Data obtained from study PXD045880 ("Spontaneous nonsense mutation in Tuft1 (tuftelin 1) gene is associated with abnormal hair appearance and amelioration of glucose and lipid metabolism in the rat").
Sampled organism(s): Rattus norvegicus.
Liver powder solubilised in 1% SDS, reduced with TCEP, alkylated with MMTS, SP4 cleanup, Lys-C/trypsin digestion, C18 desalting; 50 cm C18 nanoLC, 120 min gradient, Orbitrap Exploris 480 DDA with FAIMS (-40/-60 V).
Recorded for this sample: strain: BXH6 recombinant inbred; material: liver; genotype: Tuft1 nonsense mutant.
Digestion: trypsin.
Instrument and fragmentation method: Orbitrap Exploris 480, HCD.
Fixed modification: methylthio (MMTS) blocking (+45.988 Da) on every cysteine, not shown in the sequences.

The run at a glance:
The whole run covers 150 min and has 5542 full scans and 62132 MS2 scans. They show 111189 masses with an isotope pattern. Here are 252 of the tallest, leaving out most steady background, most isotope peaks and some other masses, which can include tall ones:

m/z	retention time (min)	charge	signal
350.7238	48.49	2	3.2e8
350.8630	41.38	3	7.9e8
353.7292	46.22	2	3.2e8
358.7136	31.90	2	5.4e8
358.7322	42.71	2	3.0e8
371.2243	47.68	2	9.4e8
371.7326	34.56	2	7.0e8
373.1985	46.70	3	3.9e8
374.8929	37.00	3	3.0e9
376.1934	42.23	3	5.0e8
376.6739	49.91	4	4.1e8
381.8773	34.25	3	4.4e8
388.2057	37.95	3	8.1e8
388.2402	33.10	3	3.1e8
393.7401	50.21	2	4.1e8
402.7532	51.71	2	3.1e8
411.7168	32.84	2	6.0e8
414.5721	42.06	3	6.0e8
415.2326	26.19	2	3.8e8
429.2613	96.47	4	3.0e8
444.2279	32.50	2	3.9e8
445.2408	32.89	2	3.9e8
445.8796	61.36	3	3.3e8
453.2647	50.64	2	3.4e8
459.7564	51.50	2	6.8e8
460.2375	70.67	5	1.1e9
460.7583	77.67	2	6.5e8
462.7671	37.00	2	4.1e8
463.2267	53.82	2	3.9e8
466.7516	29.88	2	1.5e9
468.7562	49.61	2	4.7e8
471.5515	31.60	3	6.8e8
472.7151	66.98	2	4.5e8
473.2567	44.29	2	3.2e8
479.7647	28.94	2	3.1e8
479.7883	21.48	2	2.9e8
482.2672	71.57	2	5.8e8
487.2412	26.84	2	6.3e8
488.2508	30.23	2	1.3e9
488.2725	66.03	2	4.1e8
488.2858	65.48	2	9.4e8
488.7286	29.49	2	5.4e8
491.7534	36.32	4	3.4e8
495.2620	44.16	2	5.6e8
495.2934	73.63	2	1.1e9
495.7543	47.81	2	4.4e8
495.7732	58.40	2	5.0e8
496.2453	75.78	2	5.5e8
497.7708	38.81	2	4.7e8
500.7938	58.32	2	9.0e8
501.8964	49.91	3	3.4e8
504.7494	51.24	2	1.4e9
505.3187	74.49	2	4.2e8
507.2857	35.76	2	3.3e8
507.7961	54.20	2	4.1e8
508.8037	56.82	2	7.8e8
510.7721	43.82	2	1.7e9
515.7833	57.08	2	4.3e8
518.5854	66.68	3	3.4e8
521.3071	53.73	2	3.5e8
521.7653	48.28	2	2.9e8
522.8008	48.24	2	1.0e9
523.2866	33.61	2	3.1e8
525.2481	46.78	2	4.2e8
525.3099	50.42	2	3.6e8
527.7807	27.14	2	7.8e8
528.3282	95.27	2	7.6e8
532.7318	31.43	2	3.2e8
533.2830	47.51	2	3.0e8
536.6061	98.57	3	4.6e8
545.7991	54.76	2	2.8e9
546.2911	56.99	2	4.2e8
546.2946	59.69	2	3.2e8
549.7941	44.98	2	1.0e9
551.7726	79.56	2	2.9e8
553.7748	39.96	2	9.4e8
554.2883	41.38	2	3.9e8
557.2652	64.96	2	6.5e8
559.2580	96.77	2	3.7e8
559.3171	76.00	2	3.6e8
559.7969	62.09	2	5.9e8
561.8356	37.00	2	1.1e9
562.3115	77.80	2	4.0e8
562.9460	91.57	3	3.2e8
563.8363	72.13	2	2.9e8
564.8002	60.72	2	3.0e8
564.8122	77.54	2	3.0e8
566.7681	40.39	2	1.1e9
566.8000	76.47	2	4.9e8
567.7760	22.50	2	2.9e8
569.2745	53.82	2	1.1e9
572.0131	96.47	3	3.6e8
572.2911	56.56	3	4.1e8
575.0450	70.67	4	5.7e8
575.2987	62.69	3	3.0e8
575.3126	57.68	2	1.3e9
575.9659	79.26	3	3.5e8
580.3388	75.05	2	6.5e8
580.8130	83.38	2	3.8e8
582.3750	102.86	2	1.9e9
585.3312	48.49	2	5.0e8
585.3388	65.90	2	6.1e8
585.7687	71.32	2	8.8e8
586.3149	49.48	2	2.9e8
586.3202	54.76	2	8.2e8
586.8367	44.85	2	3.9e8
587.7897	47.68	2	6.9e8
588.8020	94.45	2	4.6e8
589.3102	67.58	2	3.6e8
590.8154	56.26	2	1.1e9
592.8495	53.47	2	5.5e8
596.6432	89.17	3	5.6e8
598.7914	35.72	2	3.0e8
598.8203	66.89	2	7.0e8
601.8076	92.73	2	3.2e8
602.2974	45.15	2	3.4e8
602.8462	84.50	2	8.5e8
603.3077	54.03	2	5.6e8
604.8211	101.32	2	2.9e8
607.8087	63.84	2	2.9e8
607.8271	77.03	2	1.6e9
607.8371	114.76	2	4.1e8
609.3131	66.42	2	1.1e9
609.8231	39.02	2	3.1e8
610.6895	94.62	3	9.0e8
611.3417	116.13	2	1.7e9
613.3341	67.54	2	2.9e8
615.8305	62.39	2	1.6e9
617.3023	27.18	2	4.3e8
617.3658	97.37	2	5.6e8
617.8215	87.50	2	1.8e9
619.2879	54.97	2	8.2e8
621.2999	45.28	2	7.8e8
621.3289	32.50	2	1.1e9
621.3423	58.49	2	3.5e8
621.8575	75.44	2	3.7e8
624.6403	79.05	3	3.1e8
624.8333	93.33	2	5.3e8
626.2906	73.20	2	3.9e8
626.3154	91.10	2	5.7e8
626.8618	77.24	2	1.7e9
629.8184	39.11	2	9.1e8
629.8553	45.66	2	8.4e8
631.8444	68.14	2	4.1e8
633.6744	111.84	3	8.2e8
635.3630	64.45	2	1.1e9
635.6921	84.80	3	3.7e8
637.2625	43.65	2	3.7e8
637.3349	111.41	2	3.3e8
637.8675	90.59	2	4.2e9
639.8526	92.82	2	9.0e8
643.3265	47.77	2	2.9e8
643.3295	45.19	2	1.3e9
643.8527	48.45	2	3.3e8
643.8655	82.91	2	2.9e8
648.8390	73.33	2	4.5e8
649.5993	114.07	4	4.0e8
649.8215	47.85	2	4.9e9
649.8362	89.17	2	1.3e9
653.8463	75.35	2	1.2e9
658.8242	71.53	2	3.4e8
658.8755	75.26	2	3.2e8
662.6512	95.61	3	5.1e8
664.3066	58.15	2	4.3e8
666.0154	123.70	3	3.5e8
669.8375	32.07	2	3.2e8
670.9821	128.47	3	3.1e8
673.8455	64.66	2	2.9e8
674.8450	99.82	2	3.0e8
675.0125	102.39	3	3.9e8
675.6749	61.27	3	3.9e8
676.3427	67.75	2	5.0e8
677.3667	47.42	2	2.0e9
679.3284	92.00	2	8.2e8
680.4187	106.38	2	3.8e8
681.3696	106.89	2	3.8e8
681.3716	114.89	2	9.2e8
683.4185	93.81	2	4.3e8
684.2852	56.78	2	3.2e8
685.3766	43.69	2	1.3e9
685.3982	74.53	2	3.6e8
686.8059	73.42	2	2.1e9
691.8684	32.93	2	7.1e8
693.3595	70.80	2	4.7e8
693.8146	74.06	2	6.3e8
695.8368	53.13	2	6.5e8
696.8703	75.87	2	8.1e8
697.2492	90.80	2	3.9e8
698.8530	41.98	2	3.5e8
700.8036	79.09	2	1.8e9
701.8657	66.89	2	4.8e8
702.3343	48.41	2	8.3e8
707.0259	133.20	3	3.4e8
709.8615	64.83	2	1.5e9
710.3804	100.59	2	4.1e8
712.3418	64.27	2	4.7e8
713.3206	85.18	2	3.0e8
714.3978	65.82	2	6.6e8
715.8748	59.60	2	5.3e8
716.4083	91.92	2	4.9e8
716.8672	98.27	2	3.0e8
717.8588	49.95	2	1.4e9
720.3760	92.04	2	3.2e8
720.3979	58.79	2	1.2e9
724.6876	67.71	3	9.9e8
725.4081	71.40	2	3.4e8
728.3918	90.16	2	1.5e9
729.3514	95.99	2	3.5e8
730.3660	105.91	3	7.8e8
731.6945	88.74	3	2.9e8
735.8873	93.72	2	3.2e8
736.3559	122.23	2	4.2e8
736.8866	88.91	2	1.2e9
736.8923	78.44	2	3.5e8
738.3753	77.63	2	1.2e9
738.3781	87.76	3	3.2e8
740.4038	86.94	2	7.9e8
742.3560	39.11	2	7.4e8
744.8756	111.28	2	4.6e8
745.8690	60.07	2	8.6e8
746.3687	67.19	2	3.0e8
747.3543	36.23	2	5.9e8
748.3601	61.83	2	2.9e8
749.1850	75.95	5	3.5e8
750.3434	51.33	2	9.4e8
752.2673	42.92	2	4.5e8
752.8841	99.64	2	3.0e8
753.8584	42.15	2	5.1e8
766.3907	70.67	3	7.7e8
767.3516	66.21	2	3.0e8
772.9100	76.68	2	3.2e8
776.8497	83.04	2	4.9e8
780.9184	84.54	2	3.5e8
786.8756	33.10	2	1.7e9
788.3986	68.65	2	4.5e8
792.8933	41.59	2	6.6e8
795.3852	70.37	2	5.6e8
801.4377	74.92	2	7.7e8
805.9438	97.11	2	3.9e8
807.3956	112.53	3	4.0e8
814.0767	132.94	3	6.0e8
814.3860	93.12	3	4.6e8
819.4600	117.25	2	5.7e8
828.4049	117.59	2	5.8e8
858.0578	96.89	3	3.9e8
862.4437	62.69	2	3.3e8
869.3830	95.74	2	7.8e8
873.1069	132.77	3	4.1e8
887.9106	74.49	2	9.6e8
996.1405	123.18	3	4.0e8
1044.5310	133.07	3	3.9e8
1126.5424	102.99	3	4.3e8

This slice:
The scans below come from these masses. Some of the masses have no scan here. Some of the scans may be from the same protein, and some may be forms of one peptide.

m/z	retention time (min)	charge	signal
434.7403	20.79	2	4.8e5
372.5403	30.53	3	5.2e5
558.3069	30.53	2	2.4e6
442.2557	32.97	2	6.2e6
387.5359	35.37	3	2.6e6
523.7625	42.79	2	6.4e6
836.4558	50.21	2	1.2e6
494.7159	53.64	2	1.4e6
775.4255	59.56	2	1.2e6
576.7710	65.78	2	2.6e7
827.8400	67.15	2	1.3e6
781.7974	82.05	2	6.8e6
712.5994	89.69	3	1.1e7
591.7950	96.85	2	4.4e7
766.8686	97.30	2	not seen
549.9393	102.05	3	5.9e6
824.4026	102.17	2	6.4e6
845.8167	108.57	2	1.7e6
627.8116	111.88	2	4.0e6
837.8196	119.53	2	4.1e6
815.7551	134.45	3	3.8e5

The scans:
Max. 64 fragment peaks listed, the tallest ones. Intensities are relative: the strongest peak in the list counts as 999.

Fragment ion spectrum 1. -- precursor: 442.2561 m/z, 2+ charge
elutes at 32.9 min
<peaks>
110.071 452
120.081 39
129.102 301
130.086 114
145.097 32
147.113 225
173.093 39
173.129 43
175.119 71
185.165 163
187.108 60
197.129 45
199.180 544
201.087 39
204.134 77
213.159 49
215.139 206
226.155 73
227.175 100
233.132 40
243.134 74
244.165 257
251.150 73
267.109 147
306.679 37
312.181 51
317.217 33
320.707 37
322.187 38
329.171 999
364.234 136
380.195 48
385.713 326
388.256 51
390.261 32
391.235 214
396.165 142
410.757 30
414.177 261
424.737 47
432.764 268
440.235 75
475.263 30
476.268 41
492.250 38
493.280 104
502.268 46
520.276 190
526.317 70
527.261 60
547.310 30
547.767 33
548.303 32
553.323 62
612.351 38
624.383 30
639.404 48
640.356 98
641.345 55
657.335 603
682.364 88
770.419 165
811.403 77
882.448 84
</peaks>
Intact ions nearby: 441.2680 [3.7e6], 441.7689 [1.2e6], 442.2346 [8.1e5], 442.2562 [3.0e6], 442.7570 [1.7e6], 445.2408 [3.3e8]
Best candidate: LLHEFPK
Probability correct: 0.99
Peak assignments:
147.11: y1 +K
244.17: y2 +P
391.24: y3 +F
520.28: y4 +E
657.34: y5 +H
329.17: y5++
770.42: y6 +L
385.71: y6++
227.18: b2 +LL
364.23: b3 +H
493.28: b4 +E
129.10: y1-H2O
130.09: y1-NH3
226.16: y2-H2O
502.27: y4-H2O
475.26: b4-H2O
199.18: a2
251.15: int(LH)
267.11: int(HE)
380.20: int(LHE)
396.17: int(HEF-H2O)
414.18: int(HEF)
527.26: int(LHEF)
110.07: immonium H
120.08: immonium F

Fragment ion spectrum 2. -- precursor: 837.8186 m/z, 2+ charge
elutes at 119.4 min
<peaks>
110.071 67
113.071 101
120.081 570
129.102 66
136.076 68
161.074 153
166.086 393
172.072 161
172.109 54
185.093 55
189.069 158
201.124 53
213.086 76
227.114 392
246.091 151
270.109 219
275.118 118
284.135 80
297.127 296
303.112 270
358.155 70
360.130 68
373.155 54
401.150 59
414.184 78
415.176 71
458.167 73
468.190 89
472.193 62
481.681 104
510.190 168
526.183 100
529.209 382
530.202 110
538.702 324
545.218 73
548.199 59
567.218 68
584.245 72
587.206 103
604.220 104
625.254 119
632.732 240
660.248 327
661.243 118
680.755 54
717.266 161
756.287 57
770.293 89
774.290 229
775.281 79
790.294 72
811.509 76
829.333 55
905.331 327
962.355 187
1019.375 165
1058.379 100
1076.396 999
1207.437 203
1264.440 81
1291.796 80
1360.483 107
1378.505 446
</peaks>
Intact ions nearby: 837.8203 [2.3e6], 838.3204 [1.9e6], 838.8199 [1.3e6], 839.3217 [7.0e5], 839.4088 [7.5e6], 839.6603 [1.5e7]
Best candidate: DPGMGAMGGMGGGMGGGMF
Probability correct: 0.90
Other candidates: PDGMGAMGGMGGGMGGGMF, 0.10
Peak assignments (first sequence):
166.09: y1 +F
297.13: y2 +M
468.19: y5 +GGG
770.29: y9
213.09: b2 +DP
270.11: b3 +G
401.15: b4 +M
458.17: b5 +G
529.21: b6 +A
660.25: b7 +M
717.27: b8 +G
774.29: b9 +G
905.33: b10 +M
962.36: b11 +G
1019.38: b12 +G
1076.40: b13 +G
1207.44: b14 +M
1378.51: b17 +GGG
756.29: b9-H2O
1058.38: b13-H2O
1360.48: b17-H2O
185.09: a2
373.16: a4
161.07: int(GM-CO)
172.07: int(GGG)
189.07: int(GM)
246.09: int(GMG)
303.11: int(GGMG)
545.22: int(PGMGAM)
120.08: immonium F

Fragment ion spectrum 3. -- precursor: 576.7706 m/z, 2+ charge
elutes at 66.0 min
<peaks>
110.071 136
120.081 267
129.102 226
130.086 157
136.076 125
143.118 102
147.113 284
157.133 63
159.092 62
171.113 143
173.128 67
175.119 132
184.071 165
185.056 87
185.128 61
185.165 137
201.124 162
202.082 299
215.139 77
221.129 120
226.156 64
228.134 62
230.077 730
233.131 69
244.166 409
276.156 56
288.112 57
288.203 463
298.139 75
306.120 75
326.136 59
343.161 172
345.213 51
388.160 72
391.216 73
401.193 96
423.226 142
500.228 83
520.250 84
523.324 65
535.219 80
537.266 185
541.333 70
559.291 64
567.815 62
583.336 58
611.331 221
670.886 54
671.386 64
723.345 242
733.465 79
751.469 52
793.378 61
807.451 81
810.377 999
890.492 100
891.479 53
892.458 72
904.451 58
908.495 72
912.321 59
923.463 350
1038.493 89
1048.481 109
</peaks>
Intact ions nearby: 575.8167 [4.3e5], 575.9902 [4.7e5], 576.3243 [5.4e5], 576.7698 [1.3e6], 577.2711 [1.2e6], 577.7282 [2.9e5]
Best candidate: NDISWNFEK
Probability correct: 0.99
Peak assignments:
147.11: y1 +K
276.16: y2 +E
423.23: y3 +F
537.27: y4 +N
723.35: y5 +W
810.38: y6 +S
923.46: y7 +I
1038.49: y8 +D
230.08: b2 +ND
343.16: b3 +I
129.10: y1-H2O
130.09: y1-NH3
326.14: b3-NH3
202.08: a2
173.13: int(IS-CO)
201.12: int(IS)
388.16: int(SWN)
120.08: immonium F
159.09: immonium W

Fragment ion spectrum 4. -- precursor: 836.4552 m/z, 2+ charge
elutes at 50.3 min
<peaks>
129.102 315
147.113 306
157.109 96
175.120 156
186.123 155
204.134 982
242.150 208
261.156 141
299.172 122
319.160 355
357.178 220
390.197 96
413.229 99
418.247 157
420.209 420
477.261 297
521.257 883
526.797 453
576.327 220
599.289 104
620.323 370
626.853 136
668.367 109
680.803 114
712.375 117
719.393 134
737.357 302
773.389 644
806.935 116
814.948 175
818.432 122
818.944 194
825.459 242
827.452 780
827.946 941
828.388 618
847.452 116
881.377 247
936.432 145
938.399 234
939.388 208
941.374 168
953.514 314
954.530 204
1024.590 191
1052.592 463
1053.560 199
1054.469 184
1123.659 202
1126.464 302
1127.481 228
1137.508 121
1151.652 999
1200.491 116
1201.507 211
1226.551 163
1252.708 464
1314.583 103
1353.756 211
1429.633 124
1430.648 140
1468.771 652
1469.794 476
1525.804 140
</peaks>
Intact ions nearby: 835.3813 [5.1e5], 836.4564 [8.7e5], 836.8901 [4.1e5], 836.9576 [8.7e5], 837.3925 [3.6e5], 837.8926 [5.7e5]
Best candidate: RPNSGSLIQVVTTDGK
Probability correct: 0.99
Peak assignments:
147.11: y1 +K
204.13: y2 +G
319.16: y3 +D
420.21: y4 +T
521.26: y5 +T
620.32: y6 +V
719.39: y7 +V
847.45: y8 +Q
599.29: b6
712.38: b7 +L
825.46: b8 +I
413.23: b8++
953.51: b9 +Q
477.26: b9++
1052.59: b10 +V
526.80: b10++
1151.65: b11 +V
576.33: b11++
1252.71: b12 +T
626.85: b12++
1353.76: b13 +T
1468.77: b14 +D
1525.80: b15 +G
129.10: y1-H2O
186.12: y2-H2O
668.37: b13-H2O++
1024.59: a10
1123.66: a11
827.45: p-H2O++
827.95: p-NH3++
242.15: int(IQ)

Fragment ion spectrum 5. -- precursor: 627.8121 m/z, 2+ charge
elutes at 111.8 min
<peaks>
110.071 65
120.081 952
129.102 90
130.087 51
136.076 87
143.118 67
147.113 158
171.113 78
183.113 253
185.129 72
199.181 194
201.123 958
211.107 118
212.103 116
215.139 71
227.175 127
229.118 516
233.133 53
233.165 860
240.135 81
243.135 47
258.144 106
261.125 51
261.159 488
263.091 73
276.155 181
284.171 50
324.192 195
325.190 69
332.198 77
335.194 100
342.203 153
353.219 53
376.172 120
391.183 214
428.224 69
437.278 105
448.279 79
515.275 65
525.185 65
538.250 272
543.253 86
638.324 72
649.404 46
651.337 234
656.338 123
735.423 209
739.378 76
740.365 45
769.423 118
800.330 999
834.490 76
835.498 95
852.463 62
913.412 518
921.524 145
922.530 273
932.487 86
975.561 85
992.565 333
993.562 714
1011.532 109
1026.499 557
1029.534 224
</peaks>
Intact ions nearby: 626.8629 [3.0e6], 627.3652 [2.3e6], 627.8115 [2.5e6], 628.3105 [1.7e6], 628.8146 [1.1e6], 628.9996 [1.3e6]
Best candidate: EVLLCLFDEK
Probability correct: 0.99
Peak assignments:
147.11: y1 +K
276.16: y2 +E
391.18: y3 +D
538.25: y4 +F
651.34: y5 +L
800.33: y6 +C
913.41: y7 +L
1026.50: y8 +L
229.12: b2 +EV
342.20: b3 +L
129.10: y1-H2O
130.09: y1-NH3
258.14: y2-H2O
211.11: b2-H2O
324.19: b3-H2O
437.28: b4-H2O
201.12: a2
199.18: int(LL-CO)
227.18: int(LL)
263.09: int(LC)
376.17: int(LLC)
525.19: int(CLFD)
120.08: immonium F
Further peaks fit a co-eluting peptide: FLASVSTVLTSK (2+, m/z 626.86): b2 261.16, b3 332.20, y3 335.19, y4 448.28, y7 735.42, y8 834.49, y9 921.52, y10 992.57

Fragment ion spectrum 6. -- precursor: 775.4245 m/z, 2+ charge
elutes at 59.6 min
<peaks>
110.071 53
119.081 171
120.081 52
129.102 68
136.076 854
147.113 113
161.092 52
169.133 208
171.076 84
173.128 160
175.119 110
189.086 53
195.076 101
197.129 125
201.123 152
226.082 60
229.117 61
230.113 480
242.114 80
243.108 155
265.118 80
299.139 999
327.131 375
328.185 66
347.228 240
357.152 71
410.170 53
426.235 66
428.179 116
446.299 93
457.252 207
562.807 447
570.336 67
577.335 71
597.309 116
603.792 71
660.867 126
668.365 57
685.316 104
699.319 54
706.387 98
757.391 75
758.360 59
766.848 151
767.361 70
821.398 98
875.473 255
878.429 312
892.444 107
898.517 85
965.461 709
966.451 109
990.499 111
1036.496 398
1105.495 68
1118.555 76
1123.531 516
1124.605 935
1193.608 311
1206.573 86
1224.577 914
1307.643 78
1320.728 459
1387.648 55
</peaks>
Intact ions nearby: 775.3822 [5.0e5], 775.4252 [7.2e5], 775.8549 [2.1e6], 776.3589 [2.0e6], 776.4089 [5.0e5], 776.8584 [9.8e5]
Best candidate: TQPVPESQLLPGQR
Probability correct: 0.90
Peak assignments:
175.12: y1 +R
457.25: y4 +PGQ
570.34: y5 +L
898.52: y8 +SQL
1124.61: y10 +PE
562.81: y10++
1320.73: y12 +PV
660.87: y12++
230.11: b2 +TQ
426.24: b4 +PV
668.37: int(PESQLL)
Further peaks fit a co-eluting peptide: YYTSASGDEMVSLK (2+, m/z 775.86): y1 147.11, b2 327.13, y3 347.23, b3 428.18, y4 446.30, y5 577.34, y8 878.43, y9 965.46, y10 1036.50, y11 1123.53, y12 1224.58, y13 1387.65

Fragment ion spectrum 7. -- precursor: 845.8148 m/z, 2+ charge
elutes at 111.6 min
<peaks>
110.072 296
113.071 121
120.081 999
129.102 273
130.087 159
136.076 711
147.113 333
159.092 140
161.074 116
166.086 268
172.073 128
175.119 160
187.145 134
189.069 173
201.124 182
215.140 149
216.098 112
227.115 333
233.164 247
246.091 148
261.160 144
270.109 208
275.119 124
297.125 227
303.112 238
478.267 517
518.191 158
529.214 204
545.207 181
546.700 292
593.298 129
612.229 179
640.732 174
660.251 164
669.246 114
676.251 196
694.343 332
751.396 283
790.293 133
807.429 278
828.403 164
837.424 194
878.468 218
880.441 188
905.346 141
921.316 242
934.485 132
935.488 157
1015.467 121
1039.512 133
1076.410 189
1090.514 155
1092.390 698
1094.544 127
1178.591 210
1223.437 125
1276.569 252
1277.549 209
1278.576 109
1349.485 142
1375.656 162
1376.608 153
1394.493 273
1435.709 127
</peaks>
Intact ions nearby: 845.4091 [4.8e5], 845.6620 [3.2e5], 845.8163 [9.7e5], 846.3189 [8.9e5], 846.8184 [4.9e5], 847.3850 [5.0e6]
Best candidate: DPGMGAM[+15.9949]GGMGGGMGGGMF
Probability correct: 0.45
Other candidates: DPGM[+15.9949]GAMGGMGGGMGGGMF, 0.40; DPGMGAMGGM[+15.9949]GGGMGGGMF, 0.15
Peak assignments (first sequence):
166.09: y1 +F
297.13: y2 +M
270.11: b3 +DPG
529.21: b6 +MGA
676.25: b7 +M[+15.9949]
790.29: b9 +GG
921.32: b10 +M
1092.39: b13 +GGG
1223.44: b14 +M
1394.49: b17 +GGG
172.07: int(GGG)
246.09: int(GMG)
303.11: int(GGMG)
120.08: immonium F

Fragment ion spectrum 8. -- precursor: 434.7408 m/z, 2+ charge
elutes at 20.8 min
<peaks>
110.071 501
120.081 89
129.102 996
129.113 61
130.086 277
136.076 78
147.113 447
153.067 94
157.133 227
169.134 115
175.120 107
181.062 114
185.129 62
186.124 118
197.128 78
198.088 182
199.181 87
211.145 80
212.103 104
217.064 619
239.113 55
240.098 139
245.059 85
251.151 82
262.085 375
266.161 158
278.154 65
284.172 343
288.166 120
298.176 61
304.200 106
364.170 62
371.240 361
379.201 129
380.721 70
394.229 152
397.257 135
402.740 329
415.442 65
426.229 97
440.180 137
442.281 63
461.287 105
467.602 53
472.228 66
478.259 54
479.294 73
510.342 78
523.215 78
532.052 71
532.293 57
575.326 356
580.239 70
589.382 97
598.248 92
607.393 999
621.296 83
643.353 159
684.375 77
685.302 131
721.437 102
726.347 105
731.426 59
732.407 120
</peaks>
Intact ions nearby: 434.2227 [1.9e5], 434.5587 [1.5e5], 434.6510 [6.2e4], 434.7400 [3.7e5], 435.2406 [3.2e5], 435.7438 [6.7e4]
Best candidate: M[+15.9949]NPIIHK
Probability correct: 0.99
Peak assignments:
147.11: y1 +K
284.17: y2 +H
397.26: y3 +I
510.34: y4 +I
607.39: y5 +P
304.20: y5++
721.44: y6 +N
262.09: b2 +M[+15.9949]N
472.23: b4 +PI
129.10: y1-H2O
130.09: y1-NH3
266.16: y2-H2O
198.09: b2-CH4SO
245.06: b2-NH3
402.74: p-CH4SO++
426.23: p-NH3++
461.29: int(PIIH)
110.07: immonium H

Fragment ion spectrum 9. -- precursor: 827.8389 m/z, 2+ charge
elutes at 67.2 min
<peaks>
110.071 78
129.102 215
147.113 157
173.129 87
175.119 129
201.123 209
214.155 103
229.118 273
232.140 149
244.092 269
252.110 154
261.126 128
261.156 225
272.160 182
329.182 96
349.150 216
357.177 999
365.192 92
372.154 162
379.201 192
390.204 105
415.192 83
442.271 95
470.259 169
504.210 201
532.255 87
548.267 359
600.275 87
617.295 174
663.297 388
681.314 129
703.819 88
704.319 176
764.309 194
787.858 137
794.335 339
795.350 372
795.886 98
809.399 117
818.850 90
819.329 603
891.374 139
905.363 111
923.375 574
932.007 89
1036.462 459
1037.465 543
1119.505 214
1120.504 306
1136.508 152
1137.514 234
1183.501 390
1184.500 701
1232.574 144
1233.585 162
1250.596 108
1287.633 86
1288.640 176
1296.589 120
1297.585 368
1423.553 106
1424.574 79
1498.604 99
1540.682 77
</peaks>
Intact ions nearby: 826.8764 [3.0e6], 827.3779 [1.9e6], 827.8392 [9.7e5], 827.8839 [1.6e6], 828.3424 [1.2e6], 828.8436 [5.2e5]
Best candidate: REECSIPVCGQEGR
Probability correct: 0.90
Peak assignments:
175.12: y1 +R
232.14: y2 +G
794.34: y7
891.37: y8 +P
1498.60: y13
415.19: b3 +REE
764.31: b6 +CSI
1423.55: b12
818.85: p-H2O++
819.33: p-NH3++
Further peaks fit a co-eluting peptide: IDQLM[+15.9949]IEMDGTENK (2+, m/z 826.88): y1 147.11, b2 229.12, y2 261.16, b3 357.18, b4 470.26, y5 548.27, b5 617.30, y6 663.30, y8 923.38, y9 1036.46, y10 1183.50, y11 1296.59

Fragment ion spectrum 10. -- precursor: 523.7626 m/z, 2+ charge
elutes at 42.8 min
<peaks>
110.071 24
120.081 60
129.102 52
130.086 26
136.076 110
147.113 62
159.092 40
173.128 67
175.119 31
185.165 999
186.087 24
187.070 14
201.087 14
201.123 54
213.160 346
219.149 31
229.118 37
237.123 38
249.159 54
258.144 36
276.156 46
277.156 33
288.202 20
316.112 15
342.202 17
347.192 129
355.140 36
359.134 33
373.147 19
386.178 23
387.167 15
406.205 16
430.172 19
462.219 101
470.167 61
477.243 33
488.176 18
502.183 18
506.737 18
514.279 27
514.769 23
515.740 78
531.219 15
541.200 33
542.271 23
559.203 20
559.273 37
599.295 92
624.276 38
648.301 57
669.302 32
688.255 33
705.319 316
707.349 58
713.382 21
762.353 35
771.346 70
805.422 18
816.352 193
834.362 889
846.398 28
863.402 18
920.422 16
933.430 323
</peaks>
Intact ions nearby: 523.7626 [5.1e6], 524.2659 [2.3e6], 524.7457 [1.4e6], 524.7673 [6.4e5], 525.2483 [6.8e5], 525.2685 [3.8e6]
Best candidate: IVEGWDAEK
Probability correct: 0.99
Peak assignments:
147.11: y1 +K
276.16: y2 +E
347.19: y3 +A
462.22: y4 +D
648.30: y5 +W
705.32: y6 +G
834.36: y7 +E
933.43: y8 +V
213.16: b2 +IV
342.20: b3 +E
129.10: y1-H2O
130.09: y1-NH3
258.14: y2-H2O
816.35: y7-H2O
185.17: a2
187.07: int(EG)
201.09: int(AE)
201.12: int(VE-CO)
229.12: int(VE)
316.11: int(DAE)
359.13: int(GWD)
430.17: int(GWDA)
488.18: int(EGWD)
159.09: immonium W

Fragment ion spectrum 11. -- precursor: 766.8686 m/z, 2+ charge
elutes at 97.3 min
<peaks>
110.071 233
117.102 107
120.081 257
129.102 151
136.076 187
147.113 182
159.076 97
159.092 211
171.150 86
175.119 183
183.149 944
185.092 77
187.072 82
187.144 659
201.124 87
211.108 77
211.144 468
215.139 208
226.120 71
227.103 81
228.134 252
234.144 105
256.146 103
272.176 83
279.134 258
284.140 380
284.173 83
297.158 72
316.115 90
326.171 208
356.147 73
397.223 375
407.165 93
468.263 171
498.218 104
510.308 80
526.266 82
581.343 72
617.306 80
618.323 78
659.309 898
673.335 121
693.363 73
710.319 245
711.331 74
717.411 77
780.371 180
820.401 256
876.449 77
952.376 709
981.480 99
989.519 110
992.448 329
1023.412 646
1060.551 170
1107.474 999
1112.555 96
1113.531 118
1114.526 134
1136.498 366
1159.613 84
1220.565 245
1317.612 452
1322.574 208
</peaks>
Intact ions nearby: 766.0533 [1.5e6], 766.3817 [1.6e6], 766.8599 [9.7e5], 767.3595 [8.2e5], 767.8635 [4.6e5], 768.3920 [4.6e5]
Best candidate: IPWIAPECVEDSK
Probability correct: 0.90
Peak assignments:
147.11: y1 +K
234.14: y2 +S
952.38: y8
1023.41: y9 +A
1136.50: y10 +I
1322.57: y11 +W
710.32: y12++ +P
211.14: b2 +IP
397.22: b3 +W
510.31: b4 +I
581.34: b5 +A
129.10: y1-H2O
183.15: a2
468.26: int(PWIA)
159.09: immonium W

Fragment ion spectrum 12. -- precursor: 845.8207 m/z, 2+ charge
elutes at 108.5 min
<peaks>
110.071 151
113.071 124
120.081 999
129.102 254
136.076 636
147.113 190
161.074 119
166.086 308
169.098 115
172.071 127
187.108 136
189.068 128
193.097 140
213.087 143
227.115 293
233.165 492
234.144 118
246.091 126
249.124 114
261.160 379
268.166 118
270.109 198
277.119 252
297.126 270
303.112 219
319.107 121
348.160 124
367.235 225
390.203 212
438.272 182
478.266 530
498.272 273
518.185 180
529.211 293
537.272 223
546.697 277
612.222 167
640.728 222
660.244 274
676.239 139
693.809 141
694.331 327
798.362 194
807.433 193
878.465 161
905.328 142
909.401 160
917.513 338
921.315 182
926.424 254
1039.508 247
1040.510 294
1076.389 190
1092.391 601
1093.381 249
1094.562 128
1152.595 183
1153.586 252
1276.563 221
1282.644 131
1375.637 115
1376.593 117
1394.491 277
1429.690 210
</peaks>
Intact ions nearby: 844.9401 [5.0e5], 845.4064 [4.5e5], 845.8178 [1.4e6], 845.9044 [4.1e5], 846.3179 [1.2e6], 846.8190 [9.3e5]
Best candidate: DPGMGAM[+15.9949]GGMGGGMGGGMF
Probability correct: 0.35
Other candidates: DPGMGAMGGM[+15.9949]GGGMGGGMF, 0.30; DPGMGAMGGMGGGM[+15.9949]GGGMF, 0.25
Peak assignments (first sequence):
166.09: y1 +F
297.13: y2 +M
213.09: b2 +DP
270.11: b3 +G
529.21: b6 +MGA
676.24: b7 +M[+15.9949]
921.32: b10 +GGM
1092.39: b13 +GGG
1394.49: b17
172.07: int(GGG)
246.09: int(GMG)
303.11: int(GGMG)
120.08: immonium F

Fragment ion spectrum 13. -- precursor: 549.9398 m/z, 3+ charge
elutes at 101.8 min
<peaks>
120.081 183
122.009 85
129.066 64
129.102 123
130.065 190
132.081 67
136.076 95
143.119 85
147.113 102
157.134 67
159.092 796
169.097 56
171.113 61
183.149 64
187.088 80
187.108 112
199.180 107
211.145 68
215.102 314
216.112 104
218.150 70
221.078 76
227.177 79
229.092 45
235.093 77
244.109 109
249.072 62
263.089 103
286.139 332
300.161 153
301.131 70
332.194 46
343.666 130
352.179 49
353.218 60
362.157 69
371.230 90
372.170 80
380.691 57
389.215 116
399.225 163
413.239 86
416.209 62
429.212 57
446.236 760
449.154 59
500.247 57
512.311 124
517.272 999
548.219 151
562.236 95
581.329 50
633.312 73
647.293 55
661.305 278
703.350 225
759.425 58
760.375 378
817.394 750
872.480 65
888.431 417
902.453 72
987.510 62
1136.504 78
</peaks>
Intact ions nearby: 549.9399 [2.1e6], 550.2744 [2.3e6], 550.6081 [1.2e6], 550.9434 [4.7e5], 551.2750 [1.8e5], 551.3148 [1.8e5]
Best candidate: VDAILCVAGGWAGGNAK
Probability correct: 0.99
Peak assignments:
147.11: y1 +K
218.15: y2 +A
332.19: y3 +N
389.22: y4 +G
446.24: y5 +G
517.27: y6 +A
703.35: y7 +W
352.18: y7++
380.69: y8++ +G
817.39: y9 +G
987.51: y11 +VA
1136.50: y12 +C
215.10: b2 +VD
286.14: b3 +A
399.23: b4 +I
512.31: b5 +L
661.31: b6 +C
760.38: b7 +V
888.43: b9 +AG
129.10: y1-H2O
429.21: y5-NH3
500.25: y6-NH3
343.67: y7-NH3++
187.11: a2
371.23: a4
633.31: a6
129.07: int(AG)
143.12: int(VA-CO)
171.11: int(VA)
199.18: int(IL-CO)
216.11: int(GW-CO)
221.08: int(CV-CO)
227.18: int(IL)
229.09: int(GGN)
235.09: int(LC-CO)
244.11: int(GW)
249.07: int(CV)
263.09: int(LC)
301.13: int(GGW)
362.16: int(LCV)
413.24: int(DAIL)
159.09: immonium W

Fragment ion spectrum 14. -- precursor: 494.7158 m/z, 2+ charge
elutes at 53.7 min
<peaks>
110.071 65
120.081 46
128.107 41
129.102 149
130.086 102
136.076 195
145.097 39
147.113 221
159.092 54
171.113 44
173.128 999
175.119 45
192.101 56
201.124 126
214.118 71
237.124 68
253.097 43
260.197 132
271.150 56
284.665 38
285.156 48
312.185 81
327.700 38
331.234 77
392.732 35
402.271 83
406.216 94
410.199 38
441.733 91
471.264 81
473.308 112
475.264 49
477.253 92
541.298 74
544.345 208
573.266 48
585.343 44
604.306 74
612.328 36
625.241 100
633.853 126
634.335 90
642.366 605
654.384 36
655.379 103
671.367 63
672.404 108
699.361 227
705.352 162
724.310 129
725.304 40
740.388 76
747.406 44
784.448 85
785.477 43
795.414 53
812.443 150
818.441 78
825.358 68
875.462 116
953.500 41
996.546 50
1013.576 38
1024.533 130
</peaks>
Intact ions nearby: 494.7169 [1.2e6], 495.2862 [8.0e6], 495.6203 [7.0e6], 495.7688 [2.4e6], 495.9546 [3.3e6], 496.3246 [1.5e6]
Best candidate: YTVCDSVR
Probability correct: 0.90
Peak assignments:
175.12: y1 +R
625.24: y5
724.31: y6 +V
825.36: y7 +T
237.12: a2
136.08: immonium Y
Further peaks fit a co-eluting peptide: SINRPMLQAAAALK (3+, m/z 495.29): y1 147.11, b2 201.12, y2 260.20, y3 331.23, y4 402.27, b4 471.26, y5 473.31, y6 544.35, y7 672.40, b6 699.36, b7 812.44, y10 1013.58

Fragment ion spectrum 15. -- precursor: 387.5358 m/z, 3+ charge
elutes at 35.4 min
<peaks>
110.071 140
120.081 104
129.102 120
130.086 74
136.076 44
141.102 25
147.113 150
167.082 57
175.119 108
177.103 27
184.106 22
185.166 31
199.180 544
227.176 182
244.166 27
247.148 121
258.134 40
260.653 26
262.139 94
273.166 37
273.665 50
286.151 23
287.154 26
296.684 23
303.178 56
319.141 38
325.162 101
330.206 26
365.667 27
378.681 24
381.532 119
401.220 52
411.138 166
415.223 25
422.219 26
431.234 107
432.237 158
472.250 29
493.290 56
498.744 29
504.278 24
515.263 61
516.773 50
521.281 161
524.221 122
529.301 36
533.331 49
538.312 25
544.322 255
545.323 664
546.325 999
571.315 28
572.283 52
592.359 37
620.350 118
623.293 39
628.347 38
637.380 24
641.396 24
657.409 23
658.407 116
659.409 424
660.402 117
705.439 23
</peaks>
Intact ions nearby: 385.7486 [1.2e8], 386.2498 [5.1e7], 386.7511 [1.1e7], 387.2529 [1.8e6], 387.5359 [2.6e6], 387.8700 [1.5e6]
Best candidate: QGRPVVICDK
Probability correct: 0.99
Peak assignments:
147.11: y1 +K
262.14: y2 +D
411.14: y3 +C
524.22: y4 +I
623.29: y5 +V
516.77: y9++
538.31: b5
637.38: b6 +V
129.10: y1-H2O
130.09: y1-NH3
325.16: b3-NH3
422.22: b4-NH3
521.28: b5-NH3
260.65: b5-H2O++
620.35: b6-NH3
498.74: b9-H2O++
381.53: p-H2O+++

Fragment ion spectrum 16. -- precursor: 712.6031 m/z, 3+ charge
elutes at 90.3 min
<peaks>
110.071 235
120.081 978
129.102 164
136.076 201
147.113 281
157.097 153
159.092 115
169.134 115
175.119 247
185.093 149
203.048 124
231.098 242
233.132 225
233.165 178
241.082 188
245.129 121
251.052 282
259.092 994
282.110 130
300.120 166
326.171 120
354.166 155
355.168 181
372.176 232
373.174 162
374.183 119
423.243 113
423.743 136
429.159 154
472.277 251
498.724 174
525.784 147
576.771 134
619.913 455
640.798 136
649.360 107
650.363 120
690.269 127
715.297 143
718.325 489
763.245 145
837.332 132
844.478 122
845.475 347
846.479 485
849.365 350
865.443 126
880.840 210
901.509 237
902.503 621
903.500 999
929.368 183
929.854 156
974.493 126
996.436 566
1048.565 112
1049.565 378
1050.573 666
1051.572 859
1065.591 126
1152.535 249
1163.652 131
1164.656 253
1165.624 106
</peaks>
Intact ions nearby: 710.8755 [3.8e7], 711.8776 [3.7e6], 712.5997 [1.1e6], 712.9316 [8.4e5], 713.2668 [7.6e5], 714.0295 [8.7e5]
Best candidate: ECPSDECGAGVFMGSHFDR
Probability correct: 0.90
Peak assignments:
175.12: y1 +R
718.33: y6
849.37: y7 +M
996.44: y8 +F
498.72: y8++
1152.54: y10 +GV
576.77: y10++
640.80: y12++ +GA
715.30: y13++ +C
837.33: y15++ +DE
880.84: y16++ +S
929.37: y17++ +P
251.05: a2
282.11: int(PSD-H2O)
300.12: int(PSD)
110.07: immonium H
120.08: immonium F

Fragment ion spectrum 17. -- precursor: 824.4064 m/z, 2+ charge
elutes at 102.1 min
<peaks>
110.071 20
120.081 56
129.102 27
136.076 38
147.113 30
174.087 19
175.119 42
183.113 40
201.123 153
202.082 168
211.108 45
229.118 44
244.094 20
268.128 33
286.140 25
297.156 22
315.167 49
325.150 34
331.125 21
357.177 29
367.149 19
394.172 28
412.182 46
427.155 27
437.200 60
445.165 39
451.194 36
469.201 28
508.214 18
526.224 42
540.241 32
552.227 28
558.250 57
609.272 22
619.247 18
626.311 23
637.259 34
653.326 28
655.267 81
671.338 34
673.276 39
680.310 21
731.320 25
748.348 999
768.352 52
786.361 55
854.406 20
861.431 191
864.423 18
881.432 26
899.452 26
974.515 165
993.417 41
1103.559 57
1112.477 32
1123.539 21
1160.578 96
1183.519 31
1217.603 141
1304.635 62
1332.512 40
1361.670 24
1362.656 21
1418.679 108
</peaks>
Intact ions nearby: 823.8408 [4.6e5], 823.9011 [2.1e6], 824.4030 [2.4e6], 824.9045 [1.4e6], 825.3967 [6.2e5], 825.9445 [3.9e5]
Best candidate: EVGGSGGELIPVDCLR picked at isotope +1
Probability correct: 0.90
Peak assignments:
175.12: y1 +R
437.20: y3 +CL
552.23: y4 +D
748.35: y6 +PV
861.43: y7 +I
974.52: y8 +L
1103.56: y9 +E
1160.58: y10 +G
1217.60: y11 +G
1304.64: y12 +S
1418.68: y14 +GG
229.12: b2 +EV
286.14: b3 +G
673.28: b8
786.36: b9 +L
899.45: b10 +I
731.32: y6-NH3
211.11: b2-H2O
268.13: b3-H2O
325.15: b4-H2O
412.18: b5-H2O
469.20: b6-H2O
526.22: b7-H2O
655.27: b8-H2O
768.35: b9-H2O
881.43: b10-H2O
201.12: a2
202.08: int(GGS)
244.09: int(GGE)
331.13: int(SGGE)
357.18: int(GGEL)

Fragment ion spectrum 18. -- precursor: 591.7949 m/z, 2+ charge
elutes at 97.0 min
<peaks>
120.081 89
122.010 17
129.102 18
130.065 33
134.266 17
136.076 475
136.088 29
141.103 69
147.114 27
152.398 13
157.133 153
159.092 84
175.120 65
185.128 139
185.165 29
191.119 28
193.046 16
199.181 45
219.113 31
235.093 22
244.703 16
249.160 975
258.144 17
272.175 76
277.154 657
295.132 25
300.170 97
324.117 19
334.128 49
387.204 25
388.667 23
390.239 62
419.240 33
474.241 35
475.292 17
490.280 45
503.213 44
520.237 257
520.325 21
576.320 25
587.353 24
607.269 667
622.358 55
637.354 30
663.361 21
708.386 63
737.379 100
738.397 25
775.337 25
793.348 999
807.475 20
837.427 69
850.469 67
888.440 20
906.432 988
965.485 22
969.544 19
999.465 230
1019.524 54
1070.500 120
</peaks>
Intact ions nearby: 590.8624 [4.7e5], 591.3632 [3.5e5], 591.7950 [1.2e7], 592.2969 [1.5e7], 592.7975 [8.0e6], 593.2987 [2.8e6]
Best candidate: YIIWSPVCR
Probability correct: 0.99
Peak assignments:
175.12: y1 +R
324.12: y2 +C
520.24: y4 +PV
607.27: y5 +S
793.35: y6 +W
906.43: y7 +I
1019.52: y8 +I
277.15: b2 +YI
390.24: b3 +I
576.32: b4 +W
503.21: y4-NH3
295.13: y5-H2O++
775.34: y6-H2O
388.67: y6-NH3++
249.16: a2
272.18: int(IW-CO)
300.17: int(IW)
387.20: int(IWS)
136.08: immonium Y
159.09: immonium W
Further peaks fit a co-eluting peptide: IACLDFSLQK (2+, m/z 592.30): y1 147.11, b2 185.13, b3 334.13, y5 622.36, y6 737.38, y7 850.47, y8 999.47, y9 1070.50

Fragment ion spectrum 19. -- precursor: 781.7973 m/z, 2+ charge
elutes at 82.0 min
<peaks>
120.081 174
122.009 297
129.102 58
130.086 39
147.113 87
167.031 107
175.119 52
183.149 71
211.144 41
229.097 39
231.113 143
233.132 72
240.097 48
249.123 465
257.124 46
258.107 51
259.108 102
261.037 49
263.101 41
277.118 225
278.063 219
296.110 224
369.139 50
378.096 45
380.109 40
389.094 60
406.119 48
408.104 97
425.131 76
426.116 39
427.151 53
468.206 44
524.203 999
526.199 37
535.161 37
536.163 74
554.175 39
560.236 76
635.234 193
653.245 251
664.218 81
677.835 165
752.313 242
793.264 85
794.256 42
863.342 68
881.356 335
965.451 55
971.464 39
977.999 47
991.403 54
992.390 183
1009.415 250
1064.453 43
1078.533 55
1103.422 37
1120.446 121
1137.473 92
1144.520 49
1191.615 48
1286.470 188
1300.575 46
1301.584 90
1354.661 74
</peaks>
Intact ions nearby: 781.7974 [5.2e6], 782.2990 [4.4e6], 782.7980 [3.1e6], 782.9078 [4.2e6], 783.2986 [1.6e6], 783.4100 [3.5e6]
Best candidate: EFCQQEVEPMCK
Probability correct: 0.99
Peak assignments:
147.11: y1 +K
296.11: y2 +C
427.15: y3 +M
524.20: y4 +P
653.25: y5 +E
752.31: y6 +V
881.36: y7 +E
1009.42: y8 +Q
1137.47: y9 +Q
1286.47: y10 +C
277.12: b2 +EF
426.12: b3 +C
554.18: b4 +Q
129.10: y1-H2O
130.09: y1-NH3
635.23: y5-H2O
863.34: y7-H2O
991.40: y8-H2O
992.39: y8-NH3
1120.45: y9-NH3
560.24: y9-H2O++
259.11: b2-H2O
408.10: b3-H2O
536.16: b4-H2O
664.22: b5-H2O
793.26: b6-H2O
249.12: a2
240.10: int(QE-H2O)
257.12: int(QQ)
258.11: int(QE)
278.06: int(CQ)
378.10: int(PMC)
406.12: int(CQQ)
425.13: int(FCQ)
535.16: int(CQQE)
120.08: immonium F

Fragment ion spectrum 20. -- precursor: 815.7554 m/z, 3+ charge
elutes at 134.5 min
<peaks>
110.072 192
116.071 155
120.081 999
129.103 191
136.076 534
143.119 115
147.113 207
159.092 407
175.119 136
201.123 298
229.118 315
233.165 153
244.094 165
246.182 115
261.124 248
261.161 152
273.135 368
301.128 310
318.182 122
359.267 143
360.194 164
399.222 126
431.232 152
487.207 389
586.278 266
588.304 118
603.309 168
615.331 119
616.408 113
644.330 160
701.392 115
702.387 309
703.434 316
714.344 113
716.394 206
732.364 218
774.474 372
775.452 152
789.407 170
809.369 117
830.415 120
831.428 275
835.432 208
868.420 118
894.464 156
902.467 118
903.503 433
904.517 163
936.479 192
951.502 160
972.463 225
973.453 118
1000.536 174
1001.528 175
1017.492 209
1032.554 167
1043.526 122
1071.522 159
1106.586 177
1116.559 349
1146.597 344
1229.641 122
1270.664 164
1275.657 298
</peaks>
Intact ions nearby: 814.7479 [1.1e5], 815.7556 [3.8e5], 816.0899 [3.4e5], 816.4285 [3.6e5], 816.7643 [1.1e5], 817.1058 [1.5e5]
Best candidate: NWWVASIDVVENEEASASVIVK
Probability correct: 0.99
Peak assignments:
147.11: y1 +K
246.18: y2 +V
359.27: y3 +I
616.41: y6 +ASV
703.43: y7 +S
774.47: y8 +A
903.50: y9 +E
1032.55: y10 +E
1146.60: y11 +N
1275.66: y12 +E
301.13: b2 +NW
487.21: b3 +W
586.28: b4 +V
972.46: b8
1071.52: b9 +V
129.10: y1-H2O
273.14: a2
1043.53: a9
159.09: immonium W

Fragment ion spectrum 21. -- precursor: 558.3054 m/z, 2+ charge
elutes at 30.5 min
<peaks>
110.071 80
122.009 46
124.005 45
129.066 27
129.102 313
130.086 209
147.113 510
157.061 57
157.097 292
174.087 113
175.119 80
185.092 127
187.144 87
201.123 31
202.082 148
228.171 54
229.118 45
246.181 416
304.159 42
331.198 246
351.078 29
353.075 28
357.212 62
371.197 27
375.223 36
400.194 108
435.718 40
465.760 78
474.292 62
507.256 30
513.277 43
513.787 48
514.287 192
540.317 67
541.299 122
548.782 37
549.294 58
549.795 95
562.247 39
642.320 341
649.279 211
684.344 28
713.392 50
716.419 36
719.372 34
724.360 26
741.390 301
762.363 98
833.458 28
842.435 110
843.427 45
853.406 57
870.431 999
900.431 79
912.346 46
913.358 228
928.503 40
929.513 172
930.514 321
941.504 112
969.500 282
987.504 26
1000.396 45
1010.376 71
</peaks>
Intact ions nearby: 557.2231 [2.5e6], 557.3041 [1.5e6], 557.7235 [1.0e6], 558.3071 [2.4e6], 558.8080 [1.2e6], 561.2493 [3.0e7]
Best candidate: RQDLEVEVK
Probability correct: 0.99
Peak assignments:
147.11: y1 +K
246.18: y2 +V
375.22: y3 +E
474.29: y4 +V
716.42: y6 +LE
400.19: b3 +RQD
513.28: b4 +L
642.32: b5 +E
741.39: b6 +V
371.20: b6++
870.43: b7 +E
435.72: b7++
969.50: b8 +V
129.10: y1-H2O
130.09: y1-NH3
228.17: y2-H2O
357.21: y3-H2O
724.36: b6-NH3
853.41: b7-NH3
713.39: a6
842.44: a7
941.50: a8
549.80: p-NH3++
201.12: int(DL-CO)
229.12: int(DL)

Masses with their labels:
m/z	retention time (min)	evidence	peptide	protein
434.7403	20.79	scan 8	M[+15.9949]NPIIHK	Tdo2
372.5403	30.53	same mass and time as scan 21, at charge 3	RQDLEVEVK	Esyt2
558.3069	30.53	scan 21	RQDLEVEVK	Esyt2
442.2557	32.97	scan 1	LLHEFPK	Atp11c
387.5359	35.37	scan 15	QGRPVVICDK	Gfpt1
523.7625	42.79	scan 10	IVEGWDAEK	F2
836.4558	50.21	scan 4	RPNSGSLIQVVTTDGK	Qdpr
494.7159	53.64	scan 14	YTVCDSVR	F2
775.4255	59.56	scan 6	TQPVPESQLLPGQR	a variant or close relative of Lyn
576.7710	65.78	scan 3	NDISWNFEK	Gpx1
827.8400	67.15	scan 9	REECSIPVCGQEGR	F2
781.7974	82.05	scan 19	EFCQQEVEPMCK	Otub1
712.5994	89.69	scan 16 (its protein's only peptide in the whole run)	ECPSDECGAGVFMGSHFDR	Rps27a (rests on one peptide)
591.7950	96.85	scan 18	YIIWSPVCR	Gpx1
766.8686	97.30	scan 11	IPWIAPECVEDSK	Jak1
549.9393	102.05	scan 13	VDAILCVAGGWAGGNAK	Qdpr
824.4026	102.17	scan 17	EVGGSGGELIPVDCLR picked at isotope +1	Gsdmd
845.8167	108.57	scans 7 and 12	DPGMGAM[+15.9949]GGMGGGMGGGMF (site uncertain)	Hspd1
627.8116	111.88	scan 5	EVLLCLFDEK	Tdo2
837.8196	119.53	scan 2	DPGMGAMGGMGGGMGGGMF	Hspd1
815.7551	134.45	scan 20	NWWVASIDVVENEEASASVIVK	Qdpr

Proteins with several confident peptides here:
- Scans 3 and 18: 2 peptides of Glutathione peroxidase 1 (Gpx1, P04041). These scans cover residues 147-164 of its 201 residues.
- Scans 4, 13 and 20: 3 peptides of Dihydropteridine reductase (Qdpr, P11348). These scans cover residues 31-52, 77-93 and 218-233 of its 241 residues.
- Scans 5 and 8: 2 peptides of Tryptophan 2,3-dioxygenase (Tdo2, P21643). These scans cover residues 262-271 and 381-387 of its 406 residues.
- Scans 9, 10 and 14: 3 peptides of Prothrombin (F2, P18292). These scans cover residues 88-95, 179-192 and 360-368 of its 617 residues.